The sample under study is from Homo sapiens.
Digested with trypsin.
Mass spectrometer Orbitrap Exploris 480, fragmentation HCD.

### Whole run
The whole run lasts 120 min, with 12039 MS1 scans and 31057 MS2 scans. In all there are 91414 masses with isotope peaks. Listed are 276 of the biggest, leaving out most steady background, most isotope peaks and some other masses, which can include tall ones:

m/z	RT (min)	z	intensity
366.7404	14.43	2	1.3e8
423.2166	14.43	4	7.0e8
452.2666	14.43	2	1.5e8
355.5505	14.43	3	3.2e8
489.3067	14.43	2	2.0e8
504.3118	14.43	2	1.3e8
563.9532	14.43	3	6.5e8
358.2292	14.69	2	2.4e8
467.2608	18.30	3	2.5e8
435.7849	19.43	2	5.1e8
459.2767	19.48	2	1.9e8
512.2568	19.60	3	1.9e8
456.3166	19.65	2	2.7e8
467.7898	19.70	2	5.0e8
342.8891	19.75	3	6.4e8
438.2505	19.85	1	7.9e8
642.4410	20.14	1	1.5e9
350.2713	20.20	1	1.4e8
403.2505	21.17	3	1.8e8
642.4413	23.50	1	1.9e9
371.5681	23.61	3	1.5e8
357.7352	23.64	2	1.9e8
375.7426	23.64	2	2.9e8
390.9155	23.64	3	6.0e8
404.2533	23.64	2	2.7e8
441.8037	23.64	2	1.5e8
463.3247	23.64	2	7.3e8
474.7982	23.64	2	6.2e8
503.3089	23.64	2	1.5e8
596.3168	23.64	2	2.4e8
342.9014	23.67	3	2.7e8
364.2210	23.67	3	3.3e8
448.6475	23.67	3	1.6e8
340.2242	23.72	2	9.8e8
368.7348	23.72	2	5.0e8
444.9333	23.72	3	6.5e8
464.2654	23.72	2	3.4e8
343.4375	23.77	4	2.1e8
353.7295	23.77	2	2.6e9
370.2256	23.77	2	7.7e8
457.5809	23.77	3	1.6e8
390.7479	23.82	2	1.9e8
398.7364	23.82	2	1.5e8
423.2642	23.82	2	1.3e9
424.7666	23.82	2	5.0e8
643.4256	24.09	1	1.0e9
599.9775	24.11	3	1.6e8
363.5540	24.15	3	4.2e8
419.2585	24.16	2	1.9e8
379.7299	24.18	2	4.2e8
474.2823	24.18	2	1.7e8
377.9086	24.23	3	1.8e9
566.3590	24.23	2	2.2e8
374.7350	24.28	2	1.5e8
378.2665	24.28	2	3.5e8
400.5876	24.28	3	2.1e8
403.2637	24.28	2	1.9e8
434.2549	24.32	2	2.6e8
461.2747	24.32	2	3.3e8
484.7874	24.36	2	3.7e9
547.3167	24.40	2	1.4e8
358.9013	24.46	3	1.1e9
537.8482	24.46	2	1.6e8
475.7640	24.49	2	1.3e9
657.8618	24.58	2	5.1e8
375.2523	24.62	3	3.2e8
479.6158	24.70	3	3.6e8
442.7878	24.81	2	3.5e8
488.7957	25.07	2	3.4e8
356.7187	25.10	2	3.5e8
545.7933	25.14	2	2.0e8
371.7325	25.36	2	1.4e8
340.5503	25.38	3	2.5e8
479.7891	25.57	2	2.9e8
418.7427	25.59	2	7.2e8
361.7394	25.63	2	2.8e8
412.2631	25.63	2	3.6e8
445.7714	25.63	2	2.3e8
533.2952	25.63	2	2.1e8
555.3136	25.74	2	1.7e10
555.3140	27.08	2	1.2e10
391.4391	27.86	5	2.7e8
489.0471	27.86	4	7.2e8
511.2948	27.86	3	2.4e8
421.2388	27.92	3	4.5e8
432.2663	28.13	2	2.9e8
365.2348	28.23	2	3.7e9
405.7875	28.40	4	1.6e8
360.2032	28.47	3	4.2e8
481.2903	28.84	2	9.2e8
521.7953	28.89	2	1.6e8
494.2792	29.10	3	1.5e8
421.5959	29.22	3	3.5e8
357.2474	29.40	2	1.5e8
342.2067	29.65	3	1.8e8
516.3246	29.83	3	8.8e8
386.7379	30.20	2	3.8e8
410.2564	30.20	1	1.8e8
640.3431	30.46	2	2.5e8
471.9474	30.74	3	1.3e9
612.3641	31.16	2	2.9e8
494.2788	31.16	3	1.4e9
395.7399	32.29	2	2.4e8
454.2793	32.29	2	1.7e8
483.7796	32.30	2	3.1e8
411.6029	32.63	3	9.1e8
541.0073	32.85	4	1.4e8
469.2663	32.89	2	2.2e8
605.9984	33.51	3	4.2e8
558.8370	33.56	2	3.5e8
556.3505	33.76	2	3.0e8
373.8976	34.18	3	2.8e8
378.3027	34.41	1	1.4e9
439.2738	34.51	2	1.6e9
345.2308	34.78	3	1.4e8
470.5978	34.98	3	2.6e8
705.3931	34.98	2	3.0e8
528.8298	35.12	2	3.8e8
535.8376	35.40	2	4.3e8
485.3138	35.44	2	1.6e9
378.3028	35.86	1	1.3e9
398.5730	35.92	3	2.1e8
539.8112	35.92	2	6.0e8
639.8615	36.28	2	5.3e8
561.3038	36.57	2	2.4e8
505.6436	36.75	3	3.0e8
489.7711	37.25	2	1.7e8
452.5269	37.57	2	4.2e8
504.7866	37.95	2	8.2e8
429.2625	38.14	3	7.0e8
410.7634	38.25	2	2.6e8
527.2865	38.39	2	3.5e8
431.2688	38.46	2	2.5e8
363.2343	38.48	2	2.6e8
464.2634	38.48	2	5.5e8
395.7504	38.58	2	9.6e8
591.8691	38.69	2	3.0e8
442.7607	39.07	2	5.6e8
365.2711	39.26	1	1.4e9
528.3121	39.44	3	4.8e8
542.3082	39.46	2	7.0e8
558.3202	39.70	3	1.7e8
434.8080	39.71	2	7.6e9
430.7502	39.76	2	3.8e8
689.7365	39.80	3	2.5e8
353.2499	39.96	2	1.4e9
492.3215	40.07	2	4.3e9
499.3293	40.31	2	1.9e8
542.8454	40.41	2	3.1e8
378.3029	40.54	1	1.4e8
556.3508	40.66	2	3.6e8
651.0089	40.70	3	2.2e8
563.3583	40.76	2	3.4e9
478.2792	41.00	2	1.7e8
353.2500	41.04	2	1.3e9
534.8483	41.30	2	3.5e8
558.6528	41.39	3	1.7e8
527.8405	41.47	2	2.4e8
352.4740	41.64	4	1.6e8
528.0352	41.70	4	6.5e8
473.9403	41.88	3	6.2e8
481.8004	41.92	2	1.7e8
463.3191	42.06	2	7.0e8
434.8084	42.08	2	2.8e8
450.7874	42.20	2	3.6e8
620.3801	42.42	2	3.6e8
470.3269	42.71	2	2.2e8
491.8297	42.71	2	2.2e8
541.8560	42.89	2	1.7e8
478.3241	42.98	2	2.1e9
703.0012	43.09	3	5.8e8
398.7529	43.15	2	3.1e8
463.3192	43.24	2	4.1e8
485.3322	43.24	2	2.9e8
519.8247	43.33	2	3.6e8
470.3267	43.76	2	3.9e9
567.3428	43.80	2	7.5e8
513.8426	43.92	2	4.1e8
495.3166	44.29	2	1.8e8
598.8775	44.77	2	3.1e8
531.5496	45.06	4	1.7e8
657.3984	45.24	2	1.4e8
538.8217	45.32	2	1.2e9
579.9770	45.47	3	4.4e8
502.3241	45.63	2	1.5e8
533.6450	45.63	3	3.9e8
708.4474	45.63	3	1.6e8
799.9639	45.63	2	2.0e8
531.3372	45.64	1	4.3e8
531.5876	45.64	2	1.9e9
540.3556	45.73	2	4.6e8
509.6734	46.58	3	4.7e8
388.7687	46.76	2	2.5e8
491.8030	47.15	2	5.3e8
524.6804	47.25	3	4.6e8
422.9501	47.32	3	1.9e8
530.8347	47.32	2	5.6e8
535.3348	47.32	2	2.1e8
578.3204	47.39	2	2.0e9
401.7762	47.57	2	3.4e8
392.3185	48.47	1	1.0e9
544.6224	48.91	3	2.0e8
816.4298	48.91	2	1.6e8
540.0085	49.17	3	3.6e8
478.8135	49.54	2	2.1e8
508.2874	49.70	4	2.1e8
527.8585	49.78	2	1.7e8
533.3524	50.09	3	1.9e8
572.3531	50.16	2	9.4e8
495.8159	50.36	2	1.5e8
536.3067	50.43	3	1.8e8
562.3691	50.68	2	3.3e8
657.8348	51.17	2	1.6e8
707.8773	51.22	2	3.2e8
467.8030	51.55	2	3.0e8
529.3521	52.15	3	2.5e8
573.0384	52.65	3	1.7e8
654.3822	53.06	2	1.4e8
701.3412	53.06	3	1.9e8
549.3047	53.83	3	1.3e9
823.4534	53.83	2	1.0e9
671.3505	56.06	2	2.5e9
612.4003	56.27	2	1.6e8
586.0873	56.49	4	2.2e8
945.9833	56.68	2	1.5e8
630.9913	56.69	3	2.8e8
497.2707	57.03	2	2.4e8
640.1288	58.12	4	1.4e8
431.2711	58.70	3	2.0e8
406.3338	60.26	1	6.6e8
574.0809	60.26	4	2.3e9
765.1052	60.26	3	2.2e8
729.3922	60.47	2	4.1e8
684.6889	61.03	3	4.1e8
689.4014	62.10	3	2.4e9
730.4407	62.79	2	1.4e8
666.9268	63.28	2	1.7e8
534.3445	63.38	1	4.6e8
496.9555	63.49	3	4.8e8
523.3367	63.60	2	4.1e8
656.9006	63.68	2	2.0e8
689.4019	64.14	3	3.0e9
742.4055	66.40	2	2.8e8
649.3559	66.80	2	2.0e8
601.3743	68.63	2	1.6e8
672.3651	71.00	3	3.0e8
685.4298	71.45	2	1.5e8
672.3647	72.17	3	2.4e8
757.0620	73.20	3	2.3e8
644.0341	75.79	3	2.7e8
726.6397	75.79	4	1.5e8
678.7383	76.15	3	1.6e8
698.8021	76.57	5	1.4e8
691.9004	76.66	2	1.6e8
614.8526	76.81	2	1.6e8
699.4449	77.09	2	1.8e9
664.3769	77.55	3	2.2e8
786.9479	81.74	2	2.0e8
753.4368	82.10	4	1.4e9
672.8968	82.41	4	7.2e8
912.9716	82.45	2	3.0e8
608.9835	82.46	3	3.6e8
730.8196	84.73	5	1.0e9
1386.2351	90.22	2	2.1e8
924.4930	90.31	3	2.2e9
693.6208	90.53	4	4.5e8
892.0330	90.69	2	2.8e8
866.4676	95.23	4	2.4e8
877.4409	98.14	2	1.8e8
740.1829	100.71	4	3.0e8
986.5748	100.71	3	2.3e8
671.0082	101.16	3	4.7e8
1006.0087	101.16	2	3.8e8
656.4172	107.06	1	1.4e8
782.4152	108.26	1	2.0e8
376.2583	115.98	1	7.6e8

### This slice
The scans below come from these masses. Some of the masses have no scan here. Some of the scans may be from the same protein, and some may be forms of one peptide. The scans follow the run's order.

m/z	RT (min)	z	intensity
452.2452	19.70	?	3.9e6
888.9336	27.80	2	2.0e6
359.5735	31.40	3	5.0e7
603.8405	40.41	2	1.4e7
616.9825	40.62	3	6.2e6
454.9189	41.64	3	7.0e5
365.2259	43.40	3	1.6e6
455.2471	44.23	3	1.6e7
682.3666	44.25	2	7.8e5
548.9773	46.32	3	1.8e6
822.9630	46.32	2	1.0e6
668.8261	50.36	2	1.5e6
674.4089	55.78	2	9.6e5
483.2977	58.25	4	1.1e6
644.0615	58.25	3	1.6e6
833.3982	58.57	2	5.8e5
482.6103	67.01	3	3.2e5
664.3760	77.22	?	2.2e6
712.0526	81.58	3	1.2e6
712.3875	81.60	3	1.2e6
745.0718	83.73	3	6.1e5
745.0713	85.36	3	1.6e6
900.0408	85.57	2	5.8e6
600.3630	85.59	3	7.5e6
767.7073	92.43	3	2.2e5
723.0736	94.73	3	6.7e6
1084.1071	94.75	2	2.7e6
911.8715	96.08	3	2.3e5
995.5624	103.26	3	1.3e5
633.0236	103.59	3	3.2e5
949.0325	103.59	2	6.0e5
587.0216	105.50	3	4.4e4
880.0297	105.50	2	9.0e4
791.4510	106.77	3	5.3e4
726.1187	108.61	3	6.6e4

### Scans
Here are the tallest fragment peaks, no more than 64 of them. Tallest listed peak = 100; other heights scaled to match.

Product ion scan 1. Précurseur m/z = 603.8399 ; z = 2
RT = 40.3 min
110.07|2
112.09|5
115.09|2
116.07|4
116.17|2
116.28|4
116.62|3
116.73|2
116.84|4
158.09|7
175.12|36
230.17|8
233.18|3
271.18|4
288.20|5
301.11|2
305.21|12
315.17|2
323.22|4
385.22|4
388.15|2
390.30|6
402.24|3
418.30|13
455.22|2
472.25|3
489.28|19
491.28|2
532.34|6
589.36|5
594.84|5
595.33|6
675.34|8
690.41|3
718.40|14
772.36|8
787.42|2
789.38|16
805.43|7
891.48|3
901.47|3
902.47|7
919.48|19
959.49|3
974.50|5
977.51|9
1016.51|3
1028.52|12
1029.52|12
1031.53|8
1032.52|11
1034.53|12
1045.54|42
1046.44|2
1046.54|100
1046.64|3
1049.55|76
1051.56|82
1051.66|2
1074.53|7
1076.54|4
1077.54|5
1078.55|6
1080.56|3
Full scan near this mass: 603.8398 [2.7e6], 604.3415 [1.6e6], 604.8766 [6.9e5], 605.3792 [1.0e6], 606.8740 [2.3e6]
Fragment ions: 175.12: y1 +R; 288.20: y2 +L; 402.24: y3 +N; 489.28: y4 +S; 675.34: y6 +GE; 789.38: y7 +N; 418.30: b1 +[TMTpro]-L; 532.34: b2 +N; 589.36: b3 +G; 718.40: b4 +E; 805.43: b5 +S; 919.48: b6 +N; 158.09: y1-NH3; 271.18: y2-NH3; 385.22: y3-NH3; 472.25: y4-NH3; 772.36: y7-NH3; 787.42: b5-H2O; 901.47: b6-H2O; 390.30: a1; 690.41: a4; 891.48: a6; 594.84: prec-H2O^2; 595.33: prec-NH3^2; 301.11: internal NGE; 315.17: internal SNL; 388.15: internal NGES; 112.09: Imm-R-NH3; 305.21: intact tag
Candidate: [TMTpro]-LNGESNLR
Assignment confidence: confident, 99%
Protein: Apolipoprotein B-100 (APOB, P04114)

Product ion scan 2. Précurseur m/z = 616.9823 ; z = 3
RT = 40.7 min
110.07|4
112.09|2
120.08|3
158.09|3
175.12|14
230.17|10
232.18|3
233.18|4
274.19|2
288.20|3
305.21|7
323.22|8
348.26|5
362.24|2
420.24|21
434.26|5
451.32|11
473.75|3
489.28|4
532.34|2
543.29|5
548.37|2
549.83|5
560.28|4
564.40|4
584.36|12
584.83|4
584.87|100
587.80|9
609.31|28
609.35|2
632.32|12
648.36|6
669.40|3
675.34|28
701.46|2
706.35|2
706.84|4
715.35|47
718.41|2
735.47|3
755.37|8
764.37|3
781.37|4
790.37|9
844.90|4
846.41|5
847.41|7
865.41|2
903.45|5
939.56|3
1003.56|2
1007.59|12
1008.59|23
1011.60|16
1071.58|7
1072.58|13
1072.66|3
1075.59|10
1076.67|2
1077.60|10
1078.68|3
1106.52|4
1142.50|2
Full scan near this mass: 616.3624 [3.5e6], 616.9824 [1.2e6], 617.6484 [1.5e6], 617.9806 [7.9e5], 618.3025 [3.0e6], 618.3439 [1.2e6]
Relative to scan 1, the neutral mass is about 642.26 Da heavier. Recurring here: that scan's y1, y2, y4 and y6.
Fragment ions: 175.12: y1 +R; 288.20: y2 +L; 489.28: y4 +SN; 675.34: y6 +GE; 790.37: y7 +N[Deamidated]; 903.45: y8 +L; 609.31: y11^2 +TGR; 715.35: y13^2 +PN[Deamidated]; 420.24: b1 +[TMTpro]-D; 632.32: b3 +PN[Deamidated]; 473.75: b6^2 +TGR; 587.80: b8^2 +LN[Deamidated]; 781.37: b12^2; 158.09: y1-NH3; 706.35: y13-H2O^2; 706.84: y13-NH3^2; 112.09: Imm-R-NH3; 305.21: intact tag
Candidate: [TMTpro]-DPN[Deamidated]TGRLN[Deamidated]GESNLR
Assignment confidence: confident, 98%
Protein: Apolipoprotein B-100 (APOB, P04114)

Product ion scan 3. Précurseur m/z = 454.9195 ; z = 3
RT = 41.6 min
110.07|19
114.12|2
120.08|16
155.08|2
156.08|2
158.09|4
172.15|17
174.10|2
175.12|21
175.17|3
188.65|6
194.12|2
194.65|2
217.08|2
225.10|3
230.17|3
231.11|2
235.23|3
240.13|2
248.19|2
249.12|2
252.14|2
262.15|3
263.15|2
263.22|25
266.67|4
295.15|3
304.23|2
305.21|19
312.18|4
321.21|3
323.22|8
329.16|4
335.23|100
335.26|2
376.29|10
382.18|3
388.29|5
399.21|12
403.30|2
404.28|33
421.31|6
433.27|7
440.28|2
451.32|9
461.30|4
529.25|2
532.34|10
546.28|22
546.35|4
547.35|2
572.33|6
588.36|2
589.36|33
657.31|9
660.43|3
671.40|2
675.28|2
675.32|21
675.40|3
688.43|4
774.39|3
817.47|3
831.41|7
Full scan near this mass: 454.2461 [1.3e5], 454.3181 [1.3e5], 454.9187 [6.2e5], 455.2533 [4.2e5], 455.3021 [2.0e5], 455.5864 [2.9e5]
Fragment ions: 175.12: y1 +R; 312.18: y2 +H; 399.21: y3 +S; 546.28: y4 +F; 675.32: y5 +E; 774.39: y6 +V; 831.41: y7 +G; 404.28: b1 +[TMTpro]-V; 532.34: b2 +Q; 589.36: b3 +G; 688.43: b4 +V; 817.47: b5 +E; 158.09: y1-NH3; 295.15: y2-NH3; 382.18: y3-NH3; 529.25: y4-NH3; 657.31: y5-H2O; 329.16: y5-H2O^2; 572.33: b3-NH3; 671.40: b4-NH3; 376.29: a1; 660.43: a4; 225.10: internal SH; 110.07: Imm-H; 120.08: Imm-F; 305.21: intact tag
Candidate: [TMTpro]-VQGVEFSHR
Assignment confidence: confident, 99%
Protein: Apolipoprotein B-100 (APOB, P04114)

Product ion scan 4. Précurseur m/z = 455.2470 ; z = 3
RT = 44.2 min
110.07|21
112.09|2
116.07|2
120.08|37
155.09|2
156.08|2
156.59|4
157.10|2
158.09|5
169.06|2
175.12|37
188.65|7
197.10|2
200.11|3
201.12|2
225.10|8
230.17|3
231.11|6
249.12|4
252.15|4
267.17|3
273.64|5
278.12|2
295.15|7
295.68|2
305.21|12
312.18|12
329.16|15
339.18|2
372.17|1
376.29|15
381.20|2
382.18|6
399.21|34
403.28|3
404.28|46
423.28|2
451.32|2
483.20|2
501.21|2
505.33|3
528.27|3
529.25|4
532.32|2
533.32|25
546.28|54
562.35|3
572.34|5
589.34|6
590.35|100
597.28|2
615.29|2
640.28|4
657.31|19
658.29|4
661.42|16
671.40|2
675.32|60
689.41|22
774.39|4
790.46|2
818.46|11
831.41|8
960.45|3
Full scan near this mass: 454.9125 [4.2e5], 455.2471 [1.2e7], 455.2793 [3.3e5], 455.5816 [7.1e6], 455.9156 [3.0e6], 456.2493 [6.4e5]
Against scan 3, the neutral mass is about 0.98 Da heavier. Shared peaks include that scan's b1, y1, y2, y3, y4, y5, y6 and y7. Shifted by that mass: scan 3's b2 to 533.32, b3 to 590.35, b4 to 689.41, b5 to 818.46.
Fragment ions: 175.12: y1 +R; 312.18: y2 +H; 156.59: y2^2; 399.21: y3 +S; 200.11: y3^2; 546.28: y4 +F; 273.64: y4^2; 675.32: y5 +E; 774.39: y6 +V; 831.41: y7 +G; 960.45: y8 +Q[Deamidated]; 404.28: b1 +[TMTpro]-V; 533.32: b2 +Q[Deamidated]; 590.35: b3 +G; 689.41: b4 +V; 818.46: b5 +E; 158.09: y1-NH3; 295.15: y2-NH3; 381.20: y3-H2O; 382.18: y3-NH3; 528.27: y4-H2O; 529.25: y4-NH3; 657.31: y5-H2O; 658.29: y5-NH3; 329.16: y5-H2O^2; 572.34: b3-H2O; 671.40: b4-H2O; 376.29: a1; 505.33: a2; 562.35: a3; 661.42: a4; 790.46: a5; 157.10: internal GV; 197.10: internal SH-CO; 225.10: internal SH; 372.17: internal FSH; 501.21: internal EFSH; 110.07: Imm-H; 112.09: Imm-R-NH3; 120.08: Imm-F; 305.21: intact tag
Candidate: [TMTpro]-VQ[Deamidated]GVEFSHR
Assignment confidence: confident, 99%
Protein: Apolipoprotein B-100 (APOB, P04114)

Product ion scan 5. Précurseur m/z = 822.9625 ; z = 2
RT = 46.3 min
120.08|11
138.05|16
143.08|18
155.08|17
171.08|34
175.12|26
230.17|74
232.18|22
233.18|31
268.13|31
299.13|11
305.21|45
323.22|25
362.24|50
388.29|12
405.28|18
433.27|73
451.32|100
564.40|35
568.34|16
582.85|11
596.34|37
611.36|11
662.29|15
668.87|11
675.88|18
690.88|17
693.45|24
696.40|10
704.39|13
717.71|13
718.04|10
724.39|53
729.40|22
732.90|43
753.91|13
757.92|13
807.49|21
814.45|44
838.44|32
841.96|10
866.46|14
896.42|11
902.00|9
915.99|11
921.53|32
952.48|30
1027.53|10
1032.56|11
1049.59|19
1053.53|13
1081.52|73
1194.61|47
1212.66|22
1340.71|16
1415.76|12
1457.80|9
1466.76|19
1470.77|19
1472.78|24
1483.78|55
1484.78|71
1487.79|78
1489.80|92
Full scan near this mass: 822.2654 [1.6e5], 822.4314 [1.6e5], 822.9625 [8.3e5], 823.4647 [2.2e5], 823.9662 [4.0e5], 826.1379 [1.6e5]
Fragment ions: 451.32: y1 +K[TMTpro]; 564.40: y2 +I; 693.45: y3 +E; 807.49: y4 +N; 921.53: y5 +N; 1049.59: y6 +Q; 1212.66: y7 +Y; 362.24: b1 +[TMTpro]-G; 433.27: b2 +A; 596.34: b3 +Y; 724.39: b4 +Q; 838.44: b5 +N; 952.48: b6 +N; 1081.52: b7 +E; 1194.61: b8 +I; 1032.56: y6-NH3; 405.28: a2; 568.34: a3; 696.40: a4; 1053.53: a7; 814.45: prec-NH3^2; 305.21: intact tag
Candidate: [TMTpro]-GAYQNNEIK[TMTpro]
Assignment confidence: confident, 99%
Protein: Apolipoprotein B-100 (APOB, P04114)

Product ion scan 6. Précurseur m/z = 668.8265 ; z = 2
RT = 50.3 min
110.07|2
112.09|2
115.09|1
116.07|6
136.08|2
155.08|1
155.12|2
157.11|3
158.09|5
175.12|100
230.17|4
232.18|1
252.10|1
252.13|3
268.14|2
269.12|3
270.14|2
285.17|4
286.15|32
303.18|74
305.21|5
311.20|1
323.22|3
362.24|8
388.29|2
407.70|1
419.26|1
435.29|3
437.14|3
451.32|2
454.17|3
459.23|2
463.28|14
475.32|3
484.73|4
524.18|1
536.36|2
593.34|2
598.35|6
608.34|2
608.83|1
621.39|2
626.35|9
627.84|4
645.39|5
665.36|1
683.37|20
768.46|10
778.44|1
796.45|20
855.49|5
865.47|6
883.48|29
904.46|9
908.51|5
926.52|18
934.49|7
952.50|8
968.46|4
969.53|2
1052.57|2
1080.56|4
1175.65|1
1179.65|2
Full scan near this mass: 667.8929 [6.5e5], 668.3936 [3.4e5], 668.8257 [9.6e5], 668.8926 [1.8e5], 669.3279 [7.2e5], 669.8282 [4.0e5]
Fragment ions: 175.12: y1 +R; 303.18: y2 +Q; 454.17: y3 +C[Trioxidation]; 362.24: b1 +[TMTpro]-G; 463.28: b2 +T; 626.35: b3 +Y; 683.37: b4 +G; 796.45: b5 +L; 883.48: b6 +S; 157.11: y1-H2O; 158.09: y1-NH3; 285.17: y2-H2O; 286.15: y2-NH3; 437.14: y3-NH3; 524.18: y4-NH3; 608.34: b3-H2O; 665.36: b4-H2O; 778.44: b5-H2O; 865.47: b6-H2O; 435.29: a2; 598.35: a3; 768.46: a5; 855.49: a6; 112.09: Imm-R-NH3; 136.08: Imm-Y; 305.21: intact tag
Candidate: [TMTpro]-GTYGLSC[Trioxidation]QR
Assignment confidence: fairly confident, 90%
Protein: Apolipoprotein B-100 (APOB, P04114)

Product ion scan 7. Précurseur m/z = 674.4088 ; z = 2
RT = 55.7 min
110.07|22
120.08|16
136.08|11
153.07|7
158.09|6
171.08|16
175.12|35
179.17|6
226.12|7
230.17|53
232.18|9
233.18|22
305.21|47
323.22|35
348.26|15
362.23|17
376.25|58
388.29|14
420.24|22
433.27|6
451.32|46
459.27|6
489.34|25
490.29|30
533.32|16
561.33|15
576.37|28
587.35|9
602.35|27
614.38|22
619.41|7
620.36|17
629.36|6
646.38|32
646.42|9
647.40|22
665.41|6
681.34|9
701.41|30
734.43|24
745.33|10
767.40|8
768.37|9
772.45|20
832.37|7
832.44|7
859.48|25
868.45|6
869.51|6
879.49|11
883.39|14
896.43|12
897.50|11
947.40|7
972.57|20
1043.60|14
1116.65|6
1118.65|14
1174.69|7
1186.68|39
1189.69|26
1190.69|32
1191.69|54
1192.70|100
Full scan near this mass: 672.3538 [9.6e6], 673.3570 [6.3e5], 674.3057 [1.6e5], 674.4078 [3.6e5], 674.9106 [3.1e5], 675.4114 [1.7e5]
Fragment ions: 451.32: y1 +K[TMTpro]; 614.38: y2 +Y; 701.41: y3 +S; 772.45: y4 +A; 859.48: y5 +S; 972.57: y6 +L; 376.25: b1 +[TMTpro]-A; 489.34: b2 +L; 576.37: b3 +S; 647.40: b4 +A; 734.43: b5 +S; 897.50: b6 +Y; 879.49: b6-H2O; 348.26: a1; 619.41: a4; 869.51: a6; 665.41: prec-H2O^2; 136.08: Imm-Y; 305.21: intact tag
Candidate: [TMTpro]-ALSASYK[TMTpro]
Assignment confidence: confident, 99%
Protein: Apolipoprotein B-100 (APOB, P04114)

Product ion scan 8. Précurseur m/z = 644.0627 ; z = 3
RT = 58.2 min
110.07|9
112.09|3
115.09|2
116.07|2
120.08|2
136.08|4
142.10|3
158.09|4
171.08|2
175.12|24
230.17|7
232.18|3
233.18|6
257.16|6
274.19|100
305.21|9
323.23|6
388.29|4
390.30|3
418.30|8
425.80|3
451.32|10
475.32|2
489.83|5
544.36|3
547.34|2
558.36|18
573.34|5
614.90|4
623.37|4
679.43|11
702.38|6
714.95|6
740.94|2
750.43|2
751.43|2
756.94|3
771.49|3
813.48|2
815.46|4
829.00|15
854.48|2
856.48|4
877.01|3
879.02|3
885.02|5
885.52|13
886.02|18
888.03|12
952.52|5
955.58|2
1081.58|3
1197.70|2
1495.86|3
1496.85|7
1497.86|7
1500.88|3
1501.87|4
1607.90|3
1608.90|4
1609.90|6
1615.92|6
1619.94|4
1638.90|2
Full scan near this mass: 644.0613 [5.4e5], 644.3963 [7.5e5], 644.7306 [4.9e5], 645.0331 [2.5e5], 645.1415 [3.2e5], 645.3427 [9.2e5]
Fragment ions: 175.12: y1 +R; 274.19: y2 +V; 573.34: y5 +AID; 702.38: y6 +E; 815.46: y7 +I; 952.52: y8 +H; 756.94: y10^2 +K[TMTpro]Q; 418.30: b1 +[TMTpro]-L; 425.80: b2^2 +K[TMTpro]; 489.83: b3^2 +Q; 558.36: b4^2 +H; 614.90: b5^2 +I; 679.43: b6^2 +E; 714.95: b7^2 +A; 771.49: b8^2 +I; 829.00: b9^2 +D; 158.09: y1-NH3; 257.16: y2-NH3; 1495.86: y10-NH3; 390.30: a1; 110.07: Imm-H; 112.09: Imm-R-NH3; 305.21: intact tag
Candidate: [TMTpro]-LK[TMTpro]QHIEAIDVR
Assignment confidence: confident, 99%
Protein: Apolipoprotein B-100 (APOB, P04114)

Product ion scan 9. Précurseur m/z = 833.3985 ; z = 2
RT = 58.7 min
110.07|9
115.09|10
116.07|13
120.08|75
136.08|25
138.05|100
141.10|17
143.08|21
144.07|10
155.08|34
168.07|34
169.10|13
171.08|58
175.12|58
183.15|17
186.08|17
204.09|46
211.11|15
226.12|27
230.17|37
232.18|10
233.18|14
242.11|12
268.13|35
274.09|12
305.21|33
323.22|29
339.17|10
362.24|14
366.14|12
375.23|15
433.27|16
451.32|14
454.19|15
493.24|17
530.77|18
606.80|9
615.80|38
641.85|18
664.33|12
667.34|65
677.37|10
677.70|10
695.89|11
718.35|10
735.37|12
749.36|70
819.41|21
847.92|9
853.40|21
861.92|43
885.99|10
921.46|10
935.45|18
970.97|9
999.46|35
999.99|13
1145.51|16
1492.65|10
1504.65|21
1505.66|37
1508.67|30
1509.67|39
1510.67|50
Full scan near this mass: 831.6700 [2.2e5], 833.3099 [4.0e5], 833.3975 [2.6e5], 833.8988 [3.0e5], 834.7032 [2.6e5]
Fragment ions: 175.12: y1 +R; 375.23: y3 +SL; 667.34: y5 +YE; 853.40: y7 +AD; 1145.51: y9 +YQ[Deamidated]; 999.46: b6; 136.08: Imm-Y; 305.21: intact tag
Candidate: [TMTpro]-SEYQ[Deamidated]ADYESLR
Assignment confidence: confident, 98%
Protein: Apolipoprotein B-100 (APOB, P04114)

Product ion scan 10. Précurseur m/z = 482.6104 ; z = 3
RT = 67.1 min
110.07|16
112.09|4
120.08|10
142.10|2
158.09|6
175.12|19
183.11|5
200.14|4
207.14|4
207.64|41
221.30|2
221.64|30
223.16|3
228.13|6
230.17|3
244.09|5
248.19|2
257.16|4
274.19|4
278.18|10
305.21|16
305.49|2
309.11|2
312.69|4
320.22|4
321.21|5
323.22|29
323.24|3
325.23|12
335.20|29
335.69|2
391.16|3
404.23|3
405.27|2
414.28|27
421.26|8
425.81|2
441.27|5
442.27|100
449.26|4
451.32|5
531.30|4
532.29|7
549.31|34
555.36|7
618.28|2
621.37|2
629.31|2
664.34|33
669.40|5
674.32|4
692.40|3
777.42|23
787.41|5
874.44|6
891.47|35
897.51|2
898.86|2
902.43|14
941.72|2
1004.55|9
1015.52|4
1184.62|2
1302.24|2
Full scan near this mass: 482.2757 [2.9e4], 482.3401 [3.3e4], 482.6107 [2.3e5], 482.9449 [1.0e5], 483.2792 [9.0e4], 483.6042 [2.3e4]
Fragment ions: 175.12: y1 +R; 274.19: y2 +V; 421.26: y3 +F; 549.31: y4 +Q; 664.34: y5 +D; 777.42: y6 +I; 891.47: y7 +N; 1004.55: y8 +I; 442.27: b1 +[TMTpro]-H; 221.64: b1^2; 555.36: b2 +I; 278.18: b2^2; 669.40: b3 +N; 335.20: b3^2; 897.51: b5 +ID; 449.26: b5^2; 158.09: y1-NH3; 257.16: y2-NH3; 404.23: y3-NH3; 531.30: y4-H2O; 532.29: y4-NH3; 874.44: y7-NH3; 414.28: a1; 200.14: internal IN-CO; 228.13: internal IN; 244.09: internal DQ; 391.16: internal DQF; 110.07: Imm-H; 112.09: Imm-R-NH3; 120.08: Imm-F; 305.21: intact tag
Candidate: [TMTpro]-HINIDQFVR
Assignment confidence: confident, 99%
Protein: Apolipoprotein B-100 (APOB, P04114)

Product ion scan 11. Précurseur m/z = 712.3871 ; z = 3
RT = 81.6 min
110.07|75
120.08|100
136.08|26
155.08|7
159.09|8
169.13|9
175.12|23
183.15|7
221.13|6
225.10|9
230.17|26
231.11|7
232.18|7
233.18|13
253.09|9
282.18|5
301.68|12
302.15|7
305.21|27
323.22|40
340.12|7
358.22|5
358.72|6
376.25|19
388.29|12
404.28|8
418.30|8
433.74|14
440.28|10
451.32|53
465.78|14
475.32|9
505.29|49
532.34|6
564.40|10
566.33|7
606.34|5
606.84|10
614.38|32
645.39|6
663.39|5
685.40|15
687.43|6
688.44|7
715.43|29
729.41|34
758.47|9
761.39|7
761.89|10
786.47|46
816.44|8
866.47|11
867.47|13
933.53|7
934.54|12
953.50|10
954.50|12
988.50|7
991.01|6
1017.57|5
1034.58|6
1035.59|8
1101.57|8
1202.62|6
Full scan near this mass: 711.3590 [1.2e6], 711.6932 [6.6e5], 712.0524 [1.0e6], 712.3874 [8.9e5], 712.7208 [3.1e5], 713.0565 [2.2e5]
Fragment ions: 451.32: y1 +K[TMTpro]; 614.38: y2 +Y; 729.41: y3 +D; 866.47: y4 +H; 433.74: y4^2; 953.50: y5 +S; 376.25: b1 +[TMTpro]-A; 505.29: b2 +E; 715.43: b4 +PL; 786.47: b5 +A; 933.53: b6 +F; 1034.58: b7 +T; 687.43: a4; 758.47: a5; 225.10: internal SH; 253.09: internal HD; 282.18: internal PLA; 340.12: internal SHD; 110.07: Imm-H; 120.08: Imm-F; 136.08: Imm-Y; 305.21: intact tag; 688.44: a4 M+1; 867.47: y4 M+1; 934.54: b6 M+1; 954.50: y5 M+1; 1035.59: b7 M+1
Candidate: [TMTpro]-AEPLAFTFSHDYK[TMTpro] isolated at M+1
Assignment confidence: confident, 99%
Protein: Apolipoprotein B-100 (APOB, P04114)

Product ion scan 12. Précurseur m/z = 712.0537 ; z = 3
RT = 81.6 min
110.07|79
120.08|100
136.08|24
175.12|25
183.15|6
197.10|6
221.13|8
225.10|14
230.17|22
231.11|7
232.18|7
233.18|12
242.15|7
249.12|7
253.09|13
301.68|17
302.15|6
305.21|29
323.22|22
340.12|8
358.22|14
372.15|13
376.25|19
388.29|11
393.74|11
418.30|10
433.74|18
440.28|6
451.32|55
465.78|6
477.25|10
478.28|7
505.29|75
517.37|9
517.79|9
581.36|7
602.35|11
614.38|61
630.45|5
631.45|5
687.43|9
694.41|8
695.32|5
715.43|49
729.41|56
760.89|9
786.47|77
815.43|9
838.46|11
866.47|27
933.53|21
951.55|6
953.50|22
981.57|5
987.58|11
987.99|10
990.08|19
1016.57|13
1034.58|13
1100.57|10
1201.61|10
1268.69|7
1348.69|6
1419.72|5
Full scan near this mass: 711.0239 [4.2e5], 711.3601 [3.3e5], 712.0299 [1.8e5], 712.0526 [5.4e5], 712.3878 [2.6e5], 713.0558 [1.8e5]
Fragment ions: 451.32: y1 +K[TMTpro]; 614.38: y2 +Y; 729.41: y3 +D; 866.47: y4 +H; 433.74: y4^2; 953.50: y5 +S; 477.25: y5^2; 1100.57: y6 +F; 1201.61: y7 +T; 1348.69: y8 +F; 1419.72: y9 +A; 815.43: y11^2 +PL; 376.25: b1 +[TMTpro]-A; 505.29: b2 +E; 602.35: b3 +P; 715.43: b4 +L; 786.47: b5 +A; 933.53: b6 +F; 1034.58: b7 +T; 1268.69: b9 +FS; 760.89: b11^2 +HD; 1016.57: b7-H2O; 687.43: a4; 197.10: internal SH-CO; 221.13: internal FT-CO; 225.10: internal SH; 231.11: internal FT-H2O; 249.12: internal FT; 253.09: internal HD; 340.12: internal SHD; 110.07: Imm-H; 120.08: Imm-F; 136.08: Imm-Y; 305.21: intact tag
Candidate: [TMTpro]-AEPLAFTFSHDYK[TMTpro]
Assignment confidence: confident, 99%
Protein: Apolipoprotein B-100 (APOB, P04114)

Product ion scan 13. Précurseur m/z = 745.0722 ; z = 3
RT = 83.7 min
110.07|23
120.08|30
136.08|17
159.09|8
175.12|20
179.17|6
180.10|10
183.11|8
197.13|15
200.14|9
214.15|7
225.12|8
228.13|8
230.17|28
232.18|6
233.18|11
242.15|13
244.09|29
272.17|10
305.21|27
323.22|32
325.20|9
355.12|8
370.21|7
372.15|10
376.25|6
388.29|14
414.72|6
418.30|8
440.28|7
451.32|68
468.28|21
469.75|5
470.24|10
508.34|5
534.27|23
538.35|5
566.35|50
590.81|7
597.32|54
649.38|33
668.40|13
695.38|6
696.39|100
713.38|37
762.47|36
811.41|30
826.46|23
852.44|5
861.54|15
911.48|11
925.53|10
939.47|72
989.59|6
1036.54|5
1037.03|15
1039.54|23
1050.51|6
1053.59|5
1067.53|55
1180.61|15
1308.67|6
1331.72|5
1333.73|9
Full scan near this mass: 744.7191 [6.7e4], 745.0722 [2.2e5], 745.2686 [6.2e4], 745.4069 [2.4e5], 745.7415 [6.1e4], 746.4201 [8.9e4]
Fragment ions: 451.32: y1 +K[TMTpro]; 566.35: y2 +D; 713.38: y3 +M[Oxidation]; 826.46: y4 +L; 925.53: y5 +V; 1053.59: y6 +Q; 468.28: b1 +[TMTpro]-Y; 597.32: b2 +E; 696.39: b3 +V; 811.41: b4 +D; 939.47: b5 +Q; 1067.53: b6 +Q; 1180.61: b7 +I; 1308.67: b8 +Q; 649.38: y3-CH4SO; 762.47: y4-CH4SO; 861.54: y5-CH4SO; 989.59: y6-CH4SO; 1050.51: b6-NH3; 440.28: a1; 668.40: a3; 911.48: a5; 1039.54: a6; 200.14: internal QV-CO; 214.15: internal QI-CO; 228.13: internal QV; 242.15: internal QI; 244.09: internal DQ; 370.21: internal QQI; 372.15: internal DQQ; 136.08: Imm-Y; 305.21: intact tag
Candidate: [TMTpro]-YEVDQQIQVLM[Oxidation]DK[TMTpro]
Assignment confidence: confident, 99%
Protein: Apolipoprotein B-100 (APOB, P04114)

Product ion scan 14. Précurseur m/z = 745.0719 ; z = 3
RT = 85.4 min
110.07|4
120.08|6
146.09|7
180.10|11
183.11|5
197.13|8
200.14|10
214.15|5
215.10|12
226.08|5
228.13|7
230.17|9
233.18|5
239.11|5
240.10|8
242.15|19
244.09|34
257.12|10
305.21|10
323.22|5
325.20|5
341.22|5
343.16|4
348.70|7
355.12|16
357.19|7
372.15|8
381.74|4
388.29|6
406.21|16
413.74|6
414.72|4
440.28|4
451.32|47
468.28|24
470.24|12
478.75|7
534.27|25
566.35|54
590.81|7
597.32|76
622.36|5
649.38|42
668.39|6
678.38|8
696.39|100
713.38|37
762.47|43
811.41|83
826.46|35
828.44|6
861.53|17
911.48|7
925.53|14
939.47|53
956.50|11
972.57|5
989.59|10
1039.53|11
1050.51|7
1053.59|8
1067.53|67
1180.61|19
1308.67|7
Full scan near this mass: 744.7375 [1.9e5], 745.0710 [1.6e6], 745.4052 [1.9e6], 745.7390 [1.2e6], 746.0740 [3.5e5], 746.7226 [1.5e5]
The same precursor as scan 13, but 2 min later. Shared peaks include scan 13's b7, b8, y1, y2, y3, y4, y5 and y6.
Fragment ions: 451.32: y1 +K[TMTpro]; 566.35: y2 +D; 713.38: y3 +M[Oxidation]; 357.19: y3^2; 826.46: y4 +L; 413.74: y4^2; 925.53: y5 +V; 1053.59: y6 +Q; 468.28: b1 +[TMTpro]-Y; 597.32: b2 +E; 696.39: b3 +V; 811.41: b4 +D; 939.47: b5 +Q; 1067.53: b6 +Q; 1180.61: b7 +I; 1308.67: b8 +Q; 649.38: y3-CH4SO; 325.20: y3-CH4SO^2; 762.47: y4-CH4SO; 381.74: y4-CH4SO^2; 861.53: y5-CH4SO; 989.59: y6-CH4SO; 678.38: b3-H2O; 1050.51: b6-NH3; 440.28: a1; 668.39: a3; 911.48: a5; 1039.53: a6; 200.14: internal QV-CO; 214.15: internal QI-CO; 215.10: internal VD; 228.13: internal QV; 242.15: internal QI; 244.09: internal DQ; 257.12: internal QQ; 341.22: internal IQV; 343.16: internal VDQ; 372.15: internal DQQ; 305.21: intact tag
Candidate: [TMTpro]-YEVDQQIQVLM[Oxidation]DK[TMTpro]
Assignment confidence: confident, 99%
Protein: Apolipoprotein B-100 (APOB, P04114)

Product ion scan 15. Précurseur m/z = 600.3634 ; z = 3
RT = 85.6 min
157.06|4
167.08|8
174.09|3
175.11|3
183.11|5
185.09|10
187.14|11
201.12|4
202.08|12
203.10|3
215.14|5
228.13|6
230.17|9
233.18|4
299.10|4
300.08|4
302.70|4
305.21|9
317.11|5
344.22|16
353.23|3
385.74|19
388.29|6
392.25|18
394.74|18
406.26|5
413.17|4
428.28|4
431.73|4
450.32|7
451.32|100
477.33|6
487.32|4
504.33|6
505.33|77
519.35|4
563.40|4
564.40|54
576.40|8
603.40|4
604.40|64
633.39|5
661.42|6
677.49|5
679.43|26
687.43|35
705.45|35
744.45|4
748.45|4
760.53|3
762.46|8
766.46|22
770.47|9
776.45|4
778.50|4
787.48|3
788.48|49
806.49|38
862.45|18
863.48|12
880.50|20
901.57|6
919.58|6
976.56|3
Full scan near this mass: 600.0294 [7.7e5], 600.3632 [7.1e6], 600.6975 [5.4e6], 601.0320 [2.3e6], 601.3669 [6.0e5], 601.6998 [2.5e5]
Fragment ions: 451.32: y1 +K[TMTpro]; 564.40: y2 +L; 679.43: y3 +D; 766.46: y4 +S; 880.50: y5 +N; 392.25: b1 +[TMTpro]-S; 505.33: b2 +L; 604.40: b3 +V; 705.45: b4 +T; 806.49: b5 +T; 919.58: b6 +L; 661.42: y3-H2O; 748.45: y4-H2O; 863.48: y5-NH3; 976.56: y6-NH3; 487.32: b2-H2O; 687.43: b4-H2O; 788.48: b5-H2O; 901.57: b6-H2O; 477.33: a2; 576.40: a3; 778.50: a5; 174.09: internal NS-CO; 175.11: internal TT-CO; 183.11: internal VT-H2O; 185.09: internal TT-H2O; 187.14: internal TL-CO; 201.12: internal VT; 202.08: internal NS; 203.10: internal TT; 215.14: internal TL; 228.13: internal LN; 299.10: internal NSD-H2O; 317.11: internal NSD; 305.21: intact tag
Candidate: [TMTpro]-SLVTTLNSDLK[TMTpro]
Assignment confidence: confident, 99%
Protein: Apolipoprotein B-100 (APOB, P04114)

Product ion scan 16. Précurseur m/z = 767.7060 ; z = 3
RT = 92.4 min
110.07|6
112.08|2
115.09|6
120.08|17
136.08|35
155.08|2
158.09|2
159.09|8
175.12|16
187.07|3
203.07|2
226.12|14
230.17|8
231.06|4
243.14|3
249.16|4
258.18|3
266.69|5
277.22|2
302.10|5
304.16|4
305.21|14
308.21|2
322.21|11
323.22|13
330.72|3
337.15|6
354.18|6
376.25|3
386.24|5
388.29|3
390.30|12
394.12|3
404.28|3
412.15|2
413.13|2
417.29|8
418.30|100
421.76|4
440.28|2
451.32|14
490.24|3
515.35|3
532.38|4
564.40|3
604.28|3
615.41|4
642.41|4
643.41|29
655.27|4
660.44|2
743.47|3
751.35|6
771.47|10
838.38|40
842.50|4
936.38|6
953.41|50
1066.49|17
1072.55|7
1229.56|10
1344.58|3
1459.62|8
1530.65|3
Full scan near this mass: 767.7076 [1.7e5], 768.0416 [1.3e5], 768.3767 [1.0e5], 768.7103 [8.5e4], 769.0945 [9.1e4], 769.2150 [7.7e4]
Fragment ions: 175.12: y1 +R; 304.16: y2 +E; 490.24: y3 +W; 604.28: y4 +N; 751.35: y5 +F; 838.38: y6 +S; 953.41: y7 +N[Deamidated]; 1066.49: y8 +L; 1229.56: y9 +Y; 1344.58: y10 +D; 1459.62: y11 +N[Deamidated]; 1530.65: y12 +A; 418.30: b1 +[TMTpro]-L; 515.35: b2 +P; 643.41: b3 +Q; 771.47: b4 +Q; 842.50: b5 +A; 1072.55: b7 +N[Deamidated]D; 158.09: y1-NH3; 936.38: y7-NH3; 390.30: a1; 615.41: a3; 743.47: a4; 187.07: internal AN[Deamidated]; 203.07: internal N[Deamidated]S; 226.12: internal PQ; 231.06: internal N[Deamidated]D; 302.10: internal AN[Deamidated]D; 354.18: internal PQQ; 394.12: internal N[Deamidated]DY; 655.27: internal PQQAN[Deamidated]D; 120.08: Imm-F; 136.08: Imm-Y; 159.09: Imm-W; 305.21: intact tag
Candidate: [TMTpro]-LPQQAN[Deamidated]DYLN[Deamidated]SFNWER
Assignment confidence: confident, 99%
Protein: Apolipoprotein B-100 (APOB, P04114)

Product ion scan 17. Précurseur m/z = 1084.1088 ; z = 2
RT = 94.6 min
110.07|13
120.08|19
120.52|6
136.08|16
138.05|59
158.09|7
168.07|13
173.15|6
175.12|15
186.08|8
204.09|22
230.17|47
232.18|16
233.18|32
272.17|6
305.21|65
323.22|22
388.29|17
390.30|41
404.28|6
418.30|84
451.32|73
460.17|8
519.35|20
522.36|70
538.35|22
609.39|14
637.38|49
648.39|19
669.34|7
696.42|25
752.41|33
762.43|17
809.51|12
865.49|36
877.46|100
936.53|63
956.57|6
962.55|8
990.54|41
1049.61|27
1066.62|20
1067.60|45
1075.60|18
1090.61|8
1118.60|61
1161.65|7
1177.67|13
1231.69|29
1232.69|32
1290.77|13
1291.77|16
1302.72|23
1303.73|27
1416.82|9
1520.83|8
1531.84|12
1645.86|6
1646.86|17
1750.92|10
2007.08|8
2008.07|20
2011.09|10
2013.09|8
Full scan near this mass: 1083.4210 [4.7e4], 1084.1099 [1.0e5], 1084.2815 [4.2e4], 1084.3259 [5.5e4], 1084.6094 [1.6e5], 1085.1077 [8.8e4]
Fragment ions: 451.32: y1 +K[TMTpro]; 522.36: y2 +A; 637.38: y3 +D; 752.41: y4 +D; 865.49: y5 +L; 936.53: y6 +A; 1049.61: y7 +I; 1177.67: y8 +Q; 1290.77: y9 +I; 418.30: b1 +[TMTpro]-I; 519.35: b2 +T; 648.39: b3 +E; 762.43: b4 +N; 877.46: b5 +D; 990.54: b6 +I; 1118.60: b7 +Q; 1231.69: b8 +I; 1302.72: b9 +A; 1645.86: b12 +LDD; 390.30: a1; 962.55: a6; 1090.61: a7; 1075.60: prec-NH3^2; 460.17: internal TEND; 305.21: intact tag; 1232.69: b8 M+1; 1291.77: y9 M+1; 1303.73: b9 M+1
Candidate: [TMTpro]-ITENDIQIALDDAK[TMTpro]
Assignment confidence: confident, 99%
Protein: Apolipoprotein B-100 (APOB, P04114)

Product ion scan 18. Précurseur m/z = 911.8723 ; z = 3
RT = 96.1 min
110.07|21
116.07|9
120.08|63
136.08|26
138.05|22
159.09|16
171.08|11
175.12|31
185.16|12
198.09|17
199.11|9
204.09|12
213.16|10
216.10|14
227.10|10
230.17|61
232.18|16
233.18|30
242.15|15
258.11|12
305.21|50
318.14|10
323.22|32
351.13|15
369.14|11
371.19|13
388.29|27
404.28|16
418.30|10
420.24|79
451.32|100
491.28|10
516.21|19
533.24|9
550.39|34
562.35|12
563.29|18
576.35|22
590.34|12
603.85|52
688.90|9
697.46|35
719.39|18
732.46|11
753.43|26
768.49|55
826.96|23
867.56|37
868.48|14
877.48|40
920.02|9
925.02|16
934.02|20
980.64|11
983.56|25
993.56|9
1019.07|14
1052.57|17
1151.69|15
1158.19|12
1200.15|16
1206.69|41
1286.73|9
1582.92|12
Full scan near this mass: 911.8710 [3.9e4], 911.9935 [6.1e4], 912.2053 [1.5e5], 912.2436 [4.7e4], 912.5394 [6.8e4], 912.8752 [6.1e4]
Fragment ions: 451.32: y1 +K[TMTpro]; 550.39: y2 +V; 697.46: y3 +F; 768.49: y4 +A; 867.56: y5 +V; 980.64: y6 +I; 1582.92: y11; 420.24: b1 +[TMTpro]-D; 491.28: b2 +A; 590.34: b3 +V; 719.39: b4 +E; 1151.69: b5 +K[TMTpro]; 576.35: b5^2; 688.90: b7^2 +PQ; 753.43: b8^2 +E; 826.96: b9^2 +F; 877.48: b10^2 +T; 934.02: b11^2 +I; 983.56: b12^2 +V; 1019.07: b13^2 +A; 868.48: b10-H2O^2; 925.02: b11-H2O^2; 562.35: a3; 185.16: internal IV-CO; 213.16: internal IV; 258.11: internal QE; 732.46: internal AVEK[TMTpro]; 120.08: Imm-F; 305.21: intact tag
Candidate: [TMTpro]-DAVEK[TMTpro]PQEFTIVAFVK[TMTpro]
Assignment confidence: confident, 99%
Protein: Apolipoprotein B-100 (APOB, P04114)

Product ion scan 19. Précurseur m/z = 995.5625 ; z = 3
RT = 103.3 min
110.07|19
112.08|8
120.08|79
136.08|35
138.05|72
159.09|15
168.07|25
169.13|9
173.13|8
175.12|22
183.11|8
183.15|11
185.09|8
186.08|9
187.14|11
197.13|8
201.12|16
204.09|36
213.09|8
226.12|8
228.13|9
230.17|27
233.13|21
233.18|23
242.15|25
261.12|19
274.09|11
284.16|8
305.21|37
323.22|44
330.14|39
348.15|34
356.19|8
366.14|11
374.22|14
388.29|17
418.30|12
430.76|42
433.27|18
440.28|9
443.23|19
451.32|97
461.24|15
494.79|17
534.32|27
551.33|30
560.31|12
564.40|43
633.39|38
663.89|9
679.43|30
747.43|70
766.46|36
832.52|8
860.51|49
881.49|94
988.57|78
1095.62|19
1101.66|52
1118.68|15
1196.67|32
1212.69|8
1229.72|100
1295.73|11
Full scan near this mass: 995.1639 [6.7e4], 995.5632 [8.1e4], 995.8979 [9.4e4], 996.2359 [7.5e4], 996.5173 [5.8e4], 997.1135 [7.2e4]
Against scan 15, this peptide measures about 1185.60 Da heavier. The peaks in common include scan 15's y1, y2, y3 and y4.
Fragment ions: 451.32: y1 +K[TMTpro]; 564.40: y2 +L; 679.43: y3 +D; 766.46: y4 +S; 881.49: y5 +N[Deamidated]; 1095.62: y7 +TL; 1196.67: y8 +T; 1295.73: y9 +V; 433.27: b1 +[TMTpro]-Q; 534.32: b2 +T; 633.39: b3 +V; 747.43: b4 +N; 860.51: b5 +L; 988.57: b6 +Q; 1101.66: b7 +L; 1229.72: b8 +Q; 1212.69: b8-NH3; 832.52: a5; 173.13: internal TV-CO; 183.11: internal TV-H2O; 201.12: internal TV; 226.12: internal QP; 228.13: internal NL; 233.13: internal PY-CO; 242.15: internal LQ; 261.12: internal PY; 330.14: internal PYS-H2O; 348.15: internal PYS; 356.19: internal NLQ; 461.24: internal PYSL; 560.31: internal PYSLV; 136.08: Imm-Y; 305.21: intact tag
Candidate: [TMTpro]-QTVNLQLQPYSLVTTLN[Deamidated]SDLK[TMTpro]
Assignment confidence: confident, 99%
Protein: Apolipoprotein B-100 (APOB, P04114)

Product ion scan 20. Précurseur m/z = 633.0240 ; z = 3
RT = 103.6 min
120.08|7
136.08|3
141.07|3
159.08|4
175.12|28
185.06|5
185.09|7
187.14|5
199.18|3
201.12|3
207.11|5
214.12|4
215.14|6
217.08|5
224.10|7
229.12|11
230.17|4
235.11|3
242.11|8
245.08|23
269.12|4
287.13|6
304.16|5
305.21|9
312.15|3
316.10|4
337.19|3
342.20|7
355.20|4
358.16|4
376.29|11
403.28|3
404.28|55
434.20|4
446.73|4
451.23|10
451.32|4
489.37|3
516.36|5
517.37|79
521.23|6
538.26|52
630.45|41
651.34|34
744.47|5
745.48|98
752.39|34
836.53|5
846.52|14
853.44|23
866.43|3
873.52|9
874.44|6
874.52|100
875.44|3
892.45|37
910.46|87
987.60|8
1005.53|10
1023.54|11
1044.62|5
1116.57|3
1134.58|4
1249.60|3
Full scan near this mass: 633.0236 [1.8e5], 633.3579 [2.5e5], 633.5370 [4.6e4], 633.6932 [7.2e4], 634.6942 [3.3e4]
Fragment ions: 175.12: y1 +R; 304.16: y2 +E; 451.23: y3 +F; 538.26: y4 +S; 651.34: y5 +I; 752.39: y6 +T; 853.44: y7 +T; 910.46: y8 +G; 1023.54: y9 +L; 404.28: b1 +[TMTpro]-V; 517.37: b2 +L; 630.45: b3 +L; 745.48: b4 +D; 874.52: b5 +Q[Deamidated]; 987.60: b6 +L; 1044.62: b7 +G; 287.13: y2-NH3; 434.20: y3-NH3; 521.23: y4-NH3; 892.45: y8-H2O; 446.73: y8-H2O^2; 1005.53: y9-H2O; 1134.58: y10-H2O; 1249.60: y11-H2O; 376.29: a1; 489.37: a2; 846.52: a5; 141.07: internal GT-H2O; 159.08: internal GT; 187.14: internal TI-CO; 201.12: internal IS; 207.11: internal SF-CO; 215.14: internal TI; 217.08: internal DQ[Deamidated]-CO; 229.12: internal LD; 235.11: internal SF; 245.08: internal DQ[Deamidated]; 342.20: internal LLD; 358.16: internal LDQ[Deamidated]; 120.08: Imm-F; 305.21: intact tag
Candidate: [TMTpro]-VLLDQ[Deamidated]LGTTISFER
Assignment confidence: confident, 99%
Protein: Apolipoprotein B-100 (APOB, P04114)

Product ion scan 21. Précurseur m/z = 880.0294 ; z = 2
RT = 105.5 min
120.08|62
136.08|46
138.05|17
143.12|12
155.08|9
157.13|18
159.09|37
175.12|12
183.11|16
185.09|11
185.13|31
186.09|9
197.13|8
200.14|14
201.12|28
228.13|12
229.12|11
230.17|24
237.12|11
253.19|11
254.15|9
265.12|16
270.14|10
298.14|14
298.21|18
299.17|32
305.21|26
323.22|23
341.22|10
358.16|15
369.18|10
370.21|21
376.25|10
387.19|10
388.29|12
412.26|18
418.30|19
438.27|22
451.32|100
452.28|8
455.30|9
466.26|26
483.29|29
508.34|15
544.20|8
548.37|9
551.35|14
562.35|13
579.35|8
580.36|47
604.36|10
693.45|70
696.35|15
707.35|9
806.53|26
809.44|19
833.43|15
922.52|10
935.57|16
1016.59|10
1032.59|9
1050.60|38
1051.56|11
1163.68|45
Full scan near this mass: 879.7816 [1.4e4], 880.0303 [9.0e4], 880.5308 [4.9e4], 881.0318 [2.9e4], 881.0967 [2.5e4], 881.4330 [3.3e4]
Fragment ions: 451.32: y1 +K[TMTpro]; 580.36: y2 +E; 693.45: y3 +I; 806.53: y4 +I; 935.57: y5 +E; 1050.60: y6 +D; 1163.68: y7 +I; 185.13: b2 +IA; 298.21: b3 +I; 483.29: b5 +AN; 562.35: y2-H2O; 1032.59: y6-H2O; 466.26: b5-NH3; 579.35: b6-NH3; 157.13: a2; 455.30: a5; 299.17: internal IAN; 341.22: internal NII; 358.16: internal IDE; 370.21: internal AIAN; 412.26: internal IANI; 305.21: intact tag
Candidate: IAIANIIDEIIEK[TMTpro]
Assignment confidence: confident, 99%
Protein: Apolipoprotein B-100 (APOB, P04114)

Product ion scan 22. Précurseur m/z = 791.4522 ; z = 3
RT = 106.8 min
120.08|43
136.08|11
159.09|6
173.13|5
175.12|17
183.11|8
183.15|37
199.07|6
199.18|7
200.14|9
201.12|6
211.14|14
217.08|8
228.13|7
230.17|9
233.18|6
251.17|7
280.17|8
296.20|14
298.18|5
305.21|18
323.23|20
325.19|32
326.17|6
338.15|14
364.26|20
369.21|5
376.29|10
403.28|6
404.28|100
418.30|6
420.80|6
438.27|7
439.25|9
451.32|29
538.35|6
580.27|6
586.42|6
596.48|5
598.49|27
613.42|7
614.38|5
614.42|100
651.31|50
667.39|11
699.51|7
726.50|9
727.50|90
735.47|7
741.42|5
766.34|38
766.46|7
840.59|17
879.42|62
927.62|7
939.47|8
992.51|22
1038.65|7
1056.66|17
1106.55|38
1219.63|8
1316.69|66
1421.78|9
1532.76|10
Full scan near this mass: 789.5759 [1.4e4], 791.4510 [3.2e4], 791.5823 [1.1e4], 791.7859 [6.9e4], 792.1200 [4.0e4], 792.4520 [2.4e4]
Fragment ions: 175.12: y1 +R; 338.15: y2 +M[Dioxidation]; 580.27: y4 +LE; 651.31: y5 +A; 766.34: y6 +D; 879.42: y7 +I; 992.51: y8 +I; 1106.55: y9 +N; 1219.63: y10 +I; 1316.69: y11 +P; 1532.76: y13 +SE; 404.28: b1 +[TMTpro]-V; 614.42: b3 +PL; 727.50: b4 +L; 840.59: b5 +L; 927.62: b6 +S; 1056.66: b7 +E; 1038.65: b7-H2O; 376.29: a1; 586.42: a3; 699.51: a4; 173.13: internal LS-CO; 183.11: internal LS-H2O; 183.15: internal PL-CO; 199.07: internal SE-H2O; 200.14: internal IN-CO; 201.12: internal LS; 211.14: internal PL; 217.08: internal SE; 228.13: internal IN; 325.19: internal PIN; 438.27: internal PINI; 305.21: intact tag
Candidate: [TMTpro]-VPLLLSEPINIIDALEM[Dioxidation]R
Assignment confidence: fairly confident, 90%
Protein: Apolipoprotein B-100 (APOB, P04114)

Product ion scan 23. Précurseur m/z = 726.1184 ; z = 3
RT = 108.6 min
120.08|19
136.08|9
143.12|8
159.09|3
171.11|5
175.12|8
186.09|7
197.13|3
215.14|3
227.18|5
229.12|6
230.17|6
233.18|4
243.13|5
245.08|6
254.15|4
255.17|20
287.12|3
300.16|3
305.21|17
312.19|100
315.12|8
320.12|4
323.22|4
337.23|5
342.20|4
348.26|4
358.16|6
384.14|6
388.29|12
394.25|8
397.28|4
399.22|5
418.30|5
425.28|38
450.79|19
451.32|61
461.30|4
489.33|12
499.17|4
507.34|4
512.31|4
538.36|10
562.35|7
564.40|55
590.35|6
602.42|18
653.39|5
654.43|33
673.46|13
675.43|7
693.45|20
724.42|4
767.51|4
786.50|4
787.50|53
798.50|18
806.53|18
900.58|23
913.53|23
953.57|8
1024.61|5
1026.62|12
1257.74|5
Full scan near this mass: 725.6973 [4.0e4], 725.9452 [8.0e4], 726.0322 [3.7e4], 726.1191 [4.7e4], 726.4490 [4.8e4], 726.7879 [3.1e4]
Fragment ions: 564.40: y2 +K[TMTpro]L; 693.45: y3 +E; 806.53: y4 +I; 418.30: b1 +[TMTpro]-I; 489.33: b2 +A; 602.42: b3 +I; 673.46: b4 +A; 787.50: b5 +N; 900.58: b6 +I; 1257.74: b9 +IDE; 675.43: y3-H2O; 342.20: internal IID; 358.16: internal IDE; 305.21: intact tag
Candidate: [TMTpro]-IAIANIIDEIIEK[TMTpro]L
Assignment confidence: confident, 99%
Protein: Apolipoprotein B-100 (APOB, P04114)

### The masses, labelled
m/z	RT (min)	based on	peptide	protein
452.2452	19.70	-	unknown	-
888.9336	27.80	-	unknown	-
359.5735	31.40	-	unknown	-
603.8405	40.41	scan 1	[TMTpro]-LNGESNLR	APOB
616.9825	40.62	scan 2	[TMTpro]-DPN[Deamidated]TGRLN[Deamidated]GESNLR	APOB
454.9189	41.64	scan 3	[TMTpro]-VQGVEFSHR	APOB
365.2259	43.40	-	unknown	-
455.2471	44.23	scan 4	[TMTpro]-VQ[Deamidated]GVEFSHR	APOB
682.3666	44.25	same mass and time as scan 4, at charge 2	[TMTpro]-VQ[Deamidated]GVEFSHR	APOB
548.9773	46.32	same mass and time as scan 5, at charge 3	[TMTpro]-GAYQNNEIK[TMTpro]	APOB
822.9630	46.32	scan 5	[TMTpro]-GAYQNNEIK[TMTpro]	APOB
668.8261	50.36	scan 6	[TMTpro]-GTYGLSC[Trioxidation]QR	APOB
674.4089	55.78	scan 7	[TMTpro]-ALSASYK[TMTpro]	APOB
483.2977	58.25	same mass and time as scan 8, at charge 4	[TMTpro]-LK[TMTpro]QHIEAIDVR	APOB
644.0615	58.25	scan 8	[TMTpro]-LK[TMTpro]QHIEAIDVR	APOB
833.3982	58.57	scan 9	[TMTpro]-SEYQ[Deamidated]ADYESLR	APOB
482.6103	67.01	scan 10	[TMTpro]-HINIDQFVR	APOB
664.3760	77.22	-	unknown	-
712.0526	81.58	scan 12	[TMTpro]-AEPLAFTFSHDYK[TMTpro]	APOB
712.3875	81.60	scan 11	[TMTpro]-AEPLAFTFSHDYK[TMTpro] isolated at M+1	APOB
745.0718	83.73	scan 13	[TMTpro]-YEVDQQIQVLM[Oxidation]DK[TMTpro]	APOB
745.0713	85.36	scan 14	[TMTpro]-YEVDQQIQVLM[Oxidation]DK[TMTpro]	APOB
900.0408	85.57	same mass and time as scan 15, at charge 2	[TMTpro]-SLVTTLNSDLK[TMTpro]	APOB
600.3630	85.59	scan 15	[TMTpro]-SLVTTLNSDLK[TMTpro]	APOB
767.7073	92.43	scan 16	[TMTpro]-LPQQAN[Deamidated]DYLN[Deamidated]SFNWER	APOB
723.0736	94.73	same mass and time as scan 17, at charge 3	[TMTpro]-ITENDIQIALDDAK[TMTpro]	APOB
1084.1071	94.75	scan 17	[TMTpro]-ITENDIQIALDDAK[TMTpro]	APOB
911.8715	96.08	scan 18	[TMTpro]-DAVEK[TMTpro]PQEFTIVAFVK[TMTpro]	APOB
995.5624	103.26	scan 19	[TMTpro]-QTVNLQLQPYSLVTTLN[Deamidated]SDLK[TMTpro]	APOB
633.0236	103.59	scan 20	[TMTpro]-VLLDQ[Deamidated]LGTTISFER	APOB
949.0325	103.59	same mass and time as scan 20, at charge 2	[TMTpro]-VLLDQ[Deamidated]LGTTISFER	APOB
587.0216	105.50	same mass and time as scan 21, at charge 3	IAIANIIDEIIEK[TMTpro]	APOB
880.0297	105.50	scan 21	IAIANIIDEIIEK[TMTpro]	APOB
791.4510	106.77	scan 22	[TMTpro]-VPLLLSEPINIIDALEM[Dioxidation]R	APOB
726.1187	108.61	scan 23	[TMTpro]-IAIANIIDEIIEK[TMTpro]L	APOB

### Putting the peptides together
- Scans 1, 2, 3, 4, 5, 6, 7, 8, 9, 10, 11, 12, 13, 14, 15, 16, 17, 18, 19, 20, 21, 22 and 23: 20 peptides of Apolipoprotein B-100 (APOB, P04114). These scans cover residues 1499-1521, 1600-1610, 1782-1802, 1829-1837, 1846-1852, 1859-1867, 1935-1947, 2026-2059, 2101-2109, 2118-2133, 2151-2164, 2196-2209, 2285-2309 and 2348-2360 of its 4563 residues.